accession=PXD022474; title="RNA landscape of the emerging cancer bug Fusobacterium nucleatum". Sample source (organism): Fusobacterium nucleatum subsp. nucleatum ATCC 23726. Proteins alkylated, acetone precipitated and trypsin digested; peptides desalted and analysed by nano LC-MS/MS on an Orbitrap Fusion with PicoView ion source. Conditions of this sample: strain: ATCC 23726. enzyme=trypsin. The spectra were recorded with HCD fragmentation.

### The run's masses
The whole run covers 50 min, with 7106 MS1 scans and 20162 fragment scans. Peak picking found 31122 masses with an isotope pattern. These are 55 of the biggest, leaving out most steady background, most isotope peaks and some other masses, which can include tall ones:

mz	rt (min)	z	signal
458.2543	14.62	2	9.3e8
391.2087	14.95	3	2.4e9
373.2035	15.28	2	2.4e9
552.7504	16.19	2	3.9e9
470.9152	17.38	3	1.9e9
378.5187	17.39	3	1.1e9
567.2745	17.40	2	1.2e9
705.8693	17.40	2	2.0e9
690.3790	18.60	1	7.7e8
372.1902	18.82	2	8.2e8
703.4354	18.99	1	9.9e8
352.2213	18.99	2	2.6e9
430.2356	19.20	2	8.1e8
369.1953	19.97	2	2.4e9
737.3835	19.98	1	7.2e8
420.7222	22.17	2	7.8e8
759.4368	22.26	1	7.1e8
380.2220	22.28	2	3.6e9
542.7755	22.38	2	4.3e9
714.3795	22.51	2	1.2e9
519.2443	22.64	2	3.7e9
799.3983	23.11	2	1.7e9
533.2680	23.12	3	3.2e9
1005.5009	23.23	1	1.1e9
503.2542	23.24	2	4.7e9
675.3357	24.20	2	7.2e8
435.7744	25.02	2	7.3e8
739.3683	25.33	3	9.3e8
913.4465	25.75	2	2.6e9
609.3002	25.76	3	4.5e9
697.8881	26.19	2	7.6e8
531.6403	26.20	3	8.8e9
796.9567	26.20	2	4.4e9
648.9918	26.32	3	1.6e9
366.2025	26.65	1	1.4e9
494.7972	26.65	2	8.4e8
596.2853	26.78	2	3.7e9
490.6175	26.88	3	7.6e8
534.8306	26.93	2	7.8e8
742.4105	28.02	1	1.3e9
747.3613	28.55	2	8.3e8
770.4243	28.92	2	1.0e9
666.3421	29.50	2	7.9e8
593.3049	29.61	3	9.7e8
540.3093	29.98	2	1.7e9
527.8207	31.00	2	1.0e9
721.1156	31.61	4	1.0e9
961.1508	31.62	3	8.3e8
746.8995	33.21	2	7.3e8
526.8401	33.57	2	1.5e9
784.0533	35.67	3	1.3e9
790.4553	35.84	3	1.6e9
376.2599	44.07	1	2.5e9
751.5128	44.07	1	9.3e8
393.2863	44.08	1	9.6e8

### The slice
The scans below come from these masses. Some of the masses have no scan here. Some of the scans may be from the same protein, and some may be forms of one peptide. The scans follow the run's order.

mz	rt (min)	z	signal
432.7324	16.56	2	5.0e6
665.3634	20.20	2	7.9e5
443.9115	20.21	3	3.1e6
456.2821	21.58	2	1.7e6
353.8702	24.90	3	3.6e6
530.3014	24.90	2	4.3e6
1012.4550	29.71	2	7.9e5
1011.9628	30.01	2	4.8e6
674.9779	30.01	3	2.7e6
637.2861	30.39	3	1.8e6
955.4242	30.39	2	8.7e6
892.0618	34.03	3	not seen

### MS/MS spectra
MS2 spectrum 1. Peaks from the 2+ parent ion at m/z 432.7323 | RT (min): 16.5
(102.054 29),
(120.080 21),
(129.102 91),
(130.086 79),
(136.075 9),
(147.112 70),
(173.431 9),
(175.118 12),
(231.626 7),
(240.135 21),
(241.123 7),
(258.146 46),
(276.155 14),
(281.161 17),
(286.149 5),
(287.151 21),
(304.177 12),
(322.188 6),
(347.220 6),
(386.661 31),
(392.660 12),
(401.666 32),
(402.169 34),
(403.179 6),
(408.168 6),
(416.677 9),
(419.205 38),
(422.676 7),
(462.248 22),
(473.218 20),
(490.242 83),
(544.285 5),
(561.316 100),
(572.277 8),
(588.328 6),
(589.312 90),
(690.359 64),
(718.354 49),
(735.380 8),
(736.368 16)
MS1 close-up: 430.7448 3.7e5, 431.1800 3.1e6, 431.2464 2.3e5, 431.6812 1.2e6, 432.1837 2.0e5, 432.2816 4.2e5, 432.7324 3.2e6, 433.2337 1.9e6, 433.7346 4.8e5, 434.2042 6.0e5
Candidate: FRDAVEK (0.80)
Ions assigned: 147.112: y1; 276.155: y2; 304.177: b2; 419.205: b3; 490.242: b4; 589.312: b5; 718.354: b6; 129.102: y1-H2O; 130.086: y1-NH3; 258.146: y2-H2O; 287.151: b2-NH3; 473.218: b4-NH3; 572.277: b5-NH3; 286.149: b5-H2O²⁺; 462.248: a4; 561.316: a5; 690.359: a6; 102.054: E immonium; 120.080: F immonium

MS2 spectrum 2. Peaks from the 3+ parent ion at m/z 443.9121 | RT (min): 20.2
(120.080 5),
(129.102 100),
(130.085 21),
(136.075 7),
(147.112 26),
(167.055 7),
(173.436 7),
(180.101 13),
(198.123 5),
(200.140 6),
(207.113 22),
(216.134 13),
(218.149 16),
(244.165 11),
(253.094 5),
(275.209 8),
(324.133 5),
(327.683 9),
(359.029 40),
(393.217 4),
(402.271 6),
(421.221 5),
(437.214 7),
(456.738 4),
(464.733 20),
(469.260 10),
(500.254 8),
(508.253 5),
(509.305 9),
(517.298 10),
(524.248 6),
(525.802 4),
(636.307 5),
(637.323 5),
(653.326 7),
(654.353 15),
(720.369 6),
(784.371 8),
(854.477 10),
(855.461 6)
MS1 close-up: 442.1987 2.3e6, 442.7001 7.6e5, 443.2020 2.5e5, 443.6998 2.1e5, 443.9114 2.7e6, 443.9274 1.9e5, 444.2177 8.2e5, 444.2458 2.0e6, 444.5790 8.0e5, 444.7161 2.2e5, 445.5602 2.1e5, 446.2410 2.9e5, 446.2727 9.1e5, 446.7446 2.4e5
Candidate: SKIM(ox)SLHDAIAK (0.99)
Ions assigned: 147.112: y1; 218.149: y2; 402.271: y4; 517.298: y5; 654.353: y6; 327.683: y6²⁺; 854.477: y8; 216.134: b2; 464.733: b8²⁺; 500.254: b9²⁺; 129.102: y1-H2O; 130.085: y1-NH3; 200.140: y2-H2O; 637.323: y6-NH3; 198.123: b2-H2O; 324.133: internal-HDA; 437.214: internal-LHDA

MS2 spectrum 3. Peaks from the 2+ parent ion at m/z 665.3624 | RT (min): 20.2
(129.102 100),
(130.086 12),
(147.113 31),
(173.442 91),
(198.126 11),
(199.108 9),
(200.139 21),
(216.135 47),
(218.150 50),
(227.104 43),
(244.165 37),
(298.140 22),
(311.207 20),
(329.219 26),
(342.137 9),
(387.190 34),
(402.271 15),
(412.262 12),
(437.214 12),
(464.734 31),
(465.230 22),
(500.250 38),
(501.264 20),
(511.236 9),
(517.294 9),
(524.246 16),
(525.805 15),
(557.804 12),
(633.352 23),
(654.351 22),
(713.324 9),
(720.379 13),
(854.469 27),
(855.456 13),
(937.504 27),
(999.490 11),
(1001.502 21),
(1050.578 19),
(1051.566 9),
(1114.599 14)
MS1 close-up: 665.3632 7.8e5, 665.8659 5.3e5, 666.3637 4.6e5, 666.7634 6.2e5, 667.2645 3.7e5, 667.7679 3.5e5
The same neutral mass as scan 2, at another charge and at about the same time. Recurring here: scan 2's b8²⁺, b9²⁺, y1, y2, y4, y5, y6 and y8.
Candidate: SKIM(ox)SLHDAIAK (0.99)
Ions assigned: 147.113: y1; 218.150: y2; 402.271: y4; 517.294: y5; 654.351: y6; 854.469: y8; 1001.502: y9; 501.264: y9²⁺; 1114.599: y10; 557.804: y10²⁺; 216.135: b2; 329.219: b3; 464.734: b8²⁺; 999.490: b9; 500.250: b9²⁺; 129.102: y1-H2O; 130.086: y1-NH3; 200.139: y2-H2O; 937.504: y9-CH4SO; 198.126: b2-H2O; 199.108: b2-NH3; 311.207: b3-H2O; 437.214: internal-LHDA

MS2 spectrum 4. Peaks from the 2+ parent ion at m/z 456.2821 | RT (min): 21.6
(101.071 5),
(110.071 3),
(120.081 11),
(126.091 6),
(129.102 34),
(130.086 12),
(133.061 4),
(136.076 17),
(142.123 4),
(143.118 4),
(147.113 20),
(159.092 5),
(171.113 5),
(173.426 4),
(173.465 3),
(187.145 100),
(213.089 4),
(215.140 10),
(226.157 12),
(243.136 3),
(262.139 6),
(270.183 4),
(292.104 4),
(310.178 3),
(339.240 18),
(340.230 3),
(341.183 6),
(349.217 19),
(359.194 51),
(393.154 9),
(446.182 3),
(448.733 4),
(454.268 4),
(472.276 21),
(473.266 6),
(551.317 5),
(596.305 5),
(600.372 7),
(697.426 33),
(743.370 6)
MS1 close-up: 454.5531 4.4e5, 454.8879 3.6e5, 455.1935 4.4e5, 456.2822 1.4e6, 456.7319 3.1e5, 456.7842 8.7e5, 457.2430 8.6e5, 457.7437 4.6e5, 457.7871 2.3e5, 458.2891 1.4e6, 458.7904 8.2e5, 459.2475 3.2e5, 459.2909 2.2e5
Candidate: TIPKLPDK (0.99)
Ions assigned: 147.113: y1; 262.139: y2; 359.194: y3; 472.276: y4; 600.372: y5; 697.426: y6; 349.217: y6²⁺; 215.140: b2; 129.102: y1-H2O; 130.086: y1-NH3; 341.183: y3-H2O; 454.268: y4-H2O; 187.145: a2; 213.089: internal-PD; 226.157: internal-PK; 339.240: internal-IPK; 551.317: internal-PKLPD

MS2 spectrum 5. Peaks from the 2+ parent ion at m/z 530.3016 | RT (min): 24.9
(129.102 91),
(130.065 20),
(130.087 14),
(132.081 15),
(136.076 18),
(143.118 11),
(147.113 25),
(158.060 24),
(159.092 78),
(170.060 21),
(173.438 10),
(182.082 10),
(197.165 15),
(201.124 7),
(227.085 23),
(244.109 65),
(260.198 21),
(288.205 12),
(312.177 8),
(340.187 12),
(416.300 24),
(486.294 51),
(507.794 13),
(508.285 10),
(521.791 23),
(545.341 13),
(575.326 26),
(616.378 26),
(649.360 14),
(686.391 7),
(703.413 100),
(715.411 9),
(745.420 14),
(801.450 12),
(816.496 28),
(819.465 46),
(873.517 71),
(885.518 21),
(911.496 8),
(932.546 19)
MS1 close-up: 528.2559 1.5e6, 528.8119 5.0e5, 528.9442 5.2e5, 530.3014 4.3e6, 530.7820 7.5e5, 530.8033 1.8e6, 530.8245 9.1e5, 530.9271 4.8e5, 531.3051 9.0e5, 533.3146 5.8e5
Candidate: WGISAEIRK (0.99)
Ions assigned: 147.113: y1; 416.300: y3; 545.341: y4; 616.378: y5; 703.413: y6; 816.496: y7; 873.517: y8; 244.109: b2; 129.102: y1-H2O; 130.087: y1-NH3; 686.391: y6-NH3; 521.791: p-NH3²⁺; 201.124: internal-IS; 159.092: W immonium
Looks chimeric with: KIGIYPEIK [z=2] - 260.198: y2; 486.294: y4; 649.360: y5; 801.450: b7; 819.465: y7; 932.546: y8

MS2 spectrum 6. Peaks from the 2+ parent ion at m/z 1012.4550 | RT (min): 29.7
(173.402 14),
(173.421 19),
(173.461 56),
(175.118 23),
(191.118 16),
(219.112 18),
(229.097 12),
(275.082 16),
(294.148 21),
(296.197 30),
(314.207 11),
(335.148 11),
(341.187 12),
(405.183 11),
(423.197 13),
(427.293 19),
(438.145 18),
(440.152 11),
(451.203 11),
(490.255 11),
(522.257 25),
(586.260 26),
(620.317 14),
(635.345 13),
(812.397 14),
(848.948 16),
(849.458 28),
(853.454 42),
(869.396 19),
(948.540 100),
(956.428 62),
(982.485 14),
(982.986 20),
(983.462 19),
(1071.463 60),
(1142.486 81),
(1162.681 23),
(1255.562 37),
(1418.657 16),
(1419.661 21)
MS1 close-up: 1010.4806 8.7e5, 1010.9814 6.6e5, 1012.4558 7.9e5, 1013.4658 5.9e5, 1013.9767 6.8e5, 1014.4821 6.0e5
Candidate: AFINC(cam)YIAN(deam)SGYTNVC(cam)R (0.99)
Ions assigned: 175.118: y1; 335.148: y2; 869.396: y7; 956.428: y8; 1071.463: y9; 1142.486: y10; 1255.562: y11; 1418.657: y12; 219.112: b2; 191.118: a2; 438.145: internal-NC(cam)Y; 1419.661: y12 isotope

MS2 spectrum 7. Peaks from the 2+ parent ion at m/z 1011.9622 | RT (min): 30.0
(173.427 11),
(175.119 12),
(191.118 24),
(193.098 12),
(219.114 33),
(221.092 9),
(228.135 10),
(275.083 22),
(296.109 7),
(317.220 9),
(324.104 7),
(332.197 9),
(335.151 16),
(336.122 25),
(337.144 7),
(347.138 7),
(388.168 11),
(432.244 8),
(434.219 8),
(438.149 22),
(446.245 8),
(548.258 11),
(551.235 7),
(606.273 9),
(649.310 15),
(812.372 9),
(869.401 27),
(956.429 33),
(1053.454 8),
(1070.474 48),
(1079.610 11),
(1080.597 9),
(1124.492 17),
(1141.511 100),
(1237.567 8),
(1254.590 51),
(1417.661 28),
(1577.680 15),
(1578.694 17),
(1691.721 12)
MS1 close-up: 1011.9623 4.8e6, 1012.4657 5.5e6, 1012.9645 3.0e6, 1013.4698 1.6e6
Relative to scan 6, the neutral mass is about 0.99 Da lighter. Shared peaks include scan 6's b2, y1, y2, y7 and y8. Shifted by that mass: that scan's y9 to 1070.474, y10 to 1141.511, y11 to 1254.590, y12 to 1417.661.
Candidate: AFINC(cam)YIANSGYTNVC(cam)R (0.99)
Ions assigned: 175.119: y1; 335.151: y2; 434.219: y3; 548.258: y4; 649.310: y5; 812.372: y6; 869.401: y7; 956.429: y8; 1070.474: y9; 1141.511: y10; 1254.590: y11; 1417.661: y12; 1577.680: y13; 1691.721: y14; 219.114: b2; 332.197: b3; 446.245: b4; 606.273: b5; 1053.454: y9-NH3; 1124.492: y10-NH3; 1237.567: y11-NH3; 191.118: a2; 193.098: internal-GY-CO; 221.092: internal-GY; 228.135: internal-IN; 275.083: internal-NC(cam); 296.109: internal-C(cam)Y-CO; 324.104: internal-C(cam)Y; 388.168: internal-INC(cam); 438.149: internal-NC(cam)Y; 1578.694: y13 isotope

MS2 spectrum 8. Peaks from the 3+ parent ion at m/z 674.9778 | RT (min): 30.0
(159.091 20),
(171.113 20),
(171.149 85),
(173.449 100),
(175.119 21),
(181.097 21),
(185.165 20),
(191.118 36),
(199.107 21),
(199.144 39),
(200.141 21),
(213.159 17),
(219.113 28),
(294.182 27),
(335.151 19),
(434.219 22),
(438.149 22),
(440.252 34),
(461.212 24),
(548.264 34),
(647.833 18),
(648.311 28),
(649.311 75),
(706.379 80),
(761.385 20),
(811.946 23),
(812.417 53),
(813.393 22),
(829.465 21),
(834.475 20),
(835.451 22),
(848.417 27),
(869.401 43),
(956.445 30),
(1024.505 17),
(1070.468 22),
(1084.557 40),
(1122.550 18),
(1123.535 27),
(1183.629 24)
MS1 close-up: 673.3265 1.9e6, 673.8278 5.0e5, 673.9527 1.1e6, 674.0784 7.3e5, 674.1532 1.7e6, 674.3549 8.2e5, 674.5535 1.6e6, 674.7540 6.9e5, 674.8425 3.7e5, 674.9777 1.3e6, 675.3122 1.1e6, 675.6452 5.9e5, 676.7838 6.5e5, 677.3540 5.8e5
The same neutral mass as scan 7, in a different charge state and at about the same time. The peaks in common include scan 7's y1, y2, y3, y4, y5, y7, y8 and y9.
Candidate: AFINC(cam)YIANSGYTNVC(cam)R (0.99)
Ions assigned: 175.119: y1; 335.151: y2; 434.219: y3; 548.264: y4; 649.311: y5; 869.401: y7; 956.445: y8; 1070.468: y9; 219.113: b2; 191.118: a2; 438.149: internal-NC(cam)Y

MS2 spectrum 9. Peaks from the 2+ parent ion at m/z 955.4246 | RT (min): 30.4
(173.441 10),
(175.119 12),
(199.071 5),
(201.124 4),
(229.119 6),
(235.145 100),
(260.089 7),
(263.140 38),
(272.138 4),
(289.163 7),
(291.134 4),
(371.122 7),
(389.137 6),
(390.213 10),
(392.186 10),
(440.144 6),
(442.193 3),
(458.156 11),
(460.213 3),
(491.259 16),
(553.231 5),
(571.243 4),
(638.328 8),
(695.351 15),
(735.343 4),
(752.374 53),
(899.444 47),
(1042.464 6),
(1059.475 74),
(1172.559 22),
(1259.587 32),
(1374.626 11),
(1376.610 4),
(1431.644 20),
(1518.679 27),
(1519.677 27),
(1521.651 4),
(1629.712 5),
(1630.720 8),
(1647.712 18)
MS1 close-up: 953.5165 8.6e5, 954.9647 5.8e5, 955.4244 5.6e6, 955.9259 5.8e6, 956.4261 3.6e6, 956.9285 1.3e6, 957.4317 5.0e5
Candidate: YVESGDSLC(cam)FGGFTTNR (0.99)
Ions assigned: 175.119: y1; 289.163: y2; 390.213: y3; 491.259: y4; 638.328: y5; 695.351: y6; 752.374: y7; 899.444: y8; 1059.475: y9; 1172.559: y10; 1259.587: y11; 1374.626: y12; 1431.644: y13; 1518.679: y14; 1647.712: y15; 263.140: b2; 392.186: b3; 272.138: y2-NH3; 735.343: y7-NH3; 1042.464: y9-NH3; 1629.712: y15-H2O; 1630.720: y15-NH3; 235.145: a2; 201.124: internal-SL; 229.119: internal-VE; 260.089: internal-SGD; 1519.677: y14 isotope

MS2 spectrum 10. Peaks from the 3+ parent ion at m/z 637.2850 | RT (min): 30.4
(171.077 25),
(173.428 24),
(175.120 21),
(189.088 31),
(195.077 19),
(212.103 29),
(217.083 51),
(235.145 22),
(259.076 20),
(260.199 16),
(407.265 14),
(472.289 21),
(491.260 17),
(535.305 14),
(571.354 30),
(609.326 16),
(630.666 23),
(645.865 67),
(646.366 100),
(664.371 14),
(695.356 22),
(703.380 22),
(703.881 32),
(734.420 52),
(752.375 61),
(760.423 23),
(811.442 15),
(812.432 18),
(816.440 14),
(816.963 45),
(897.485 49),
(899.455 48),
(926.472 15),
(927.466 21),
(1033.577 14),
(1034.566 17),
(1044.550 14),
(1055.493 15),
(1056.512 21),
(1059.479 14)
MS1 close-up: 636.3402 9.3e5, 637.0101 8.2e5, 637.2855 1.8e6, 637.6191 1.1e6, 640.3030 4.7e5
Same neutral mass as scan 9, in a different charge state and at about the same time. The peaks in common include that scan's y1, y4, y6, y7, y8 and y9.
Candidate: YVESGDSLC(cam)FGGFTTNR (0.90)
Ions assigned: 175.120: y1; 491.260: y4; 695.356: y6; 752.375: y7; 899.455: y8; 1059.479: y9; 235.145: a2

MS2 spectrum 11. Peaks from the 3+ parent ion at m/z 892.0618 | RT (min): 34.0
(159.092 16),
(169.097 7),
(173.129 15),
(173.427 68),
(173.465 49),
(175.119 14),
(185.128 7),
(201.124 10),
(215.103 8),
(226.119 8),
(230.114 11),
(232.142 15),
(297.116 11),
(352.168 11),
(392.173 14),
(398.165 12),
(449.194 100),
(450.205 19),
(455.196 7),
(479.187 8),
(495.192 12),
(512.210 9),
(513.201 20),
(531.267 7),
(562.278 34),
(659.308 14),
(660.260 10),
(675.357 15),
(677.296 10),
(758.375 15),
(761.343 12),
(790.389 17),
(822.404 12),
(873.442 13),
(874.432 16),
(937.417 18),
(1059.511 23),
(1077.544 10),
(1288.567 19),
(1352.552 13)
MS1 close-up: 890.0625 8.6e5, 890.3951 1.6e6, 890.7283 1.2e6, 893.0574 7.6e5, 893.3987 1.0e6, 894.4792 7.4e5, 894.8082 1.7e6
Candidate: QGQTDFIGYSGPAGGDWDM(ox)LIGC(cam)GR (0.90)
Ions assigned: 175.119: y1; 232.142: y2; 392.173: y3; 449.194: y4; 562.278: y5; 675.357: y6; 822.404: y7; 937.417: y8; 1352.552: y12; 677.296: b6; 790.389: b7; 1059.511: y9-CH4SO; 297.116: b3-NH3; 398.165: b4-NH3; 512.210: b5-H2O; 513.201: b5-NH3; 660.260: b6-NH3; 169.097: internal-PA; 226.119: internal-GPA; 230.114: internal-QT; 159.092: W immonium

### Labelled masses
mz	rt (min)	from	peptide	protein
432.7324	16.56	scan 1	FRDAVEK (uncertain)	gctA, if the peptide is right
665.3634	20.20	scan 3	SKIM(ox)SLHDAIAK	gctA
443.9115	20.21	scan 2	SKIM(ox)SLHDAIAK	gctA
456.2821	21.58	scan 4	TIPKLPDK	gctA
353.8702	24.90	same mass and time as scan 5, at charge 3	WGISAEIRK	gctA
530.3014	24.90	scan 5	WGISAEIRK	gctA
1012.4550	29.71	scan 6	AFINC(cam)YIAN(deam)SGYTNVC(cam)R	gctA
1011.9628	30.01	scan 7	AFINC(cam)YIANSGYTNVC(cam)R	gctA
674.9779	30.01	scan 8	AFINC(cam)YIANSGYTNVC(cam)R	gctA
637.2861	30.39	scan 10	YVESGDSLC(cam)FGGFTTNR	gctA
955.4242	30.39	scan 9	YVESGDSLC(cam)FGGFTTNR	gctA
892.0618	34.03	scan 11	QGQTDFIGYSGPAGGDWDM(ox)LIGC(cam)GR	gctA

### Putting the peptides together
- Scans 2, 3, 4, 5, 6, 7, 8, 9, 10 and 11: 6 peptides of Glutaconate CoA-transferase subunit A (gctA, D5RC25). These scans cover residues 2-30, 42-66, 69-85 and 135-151 of its 321 residues. Scan 1 may belong here too.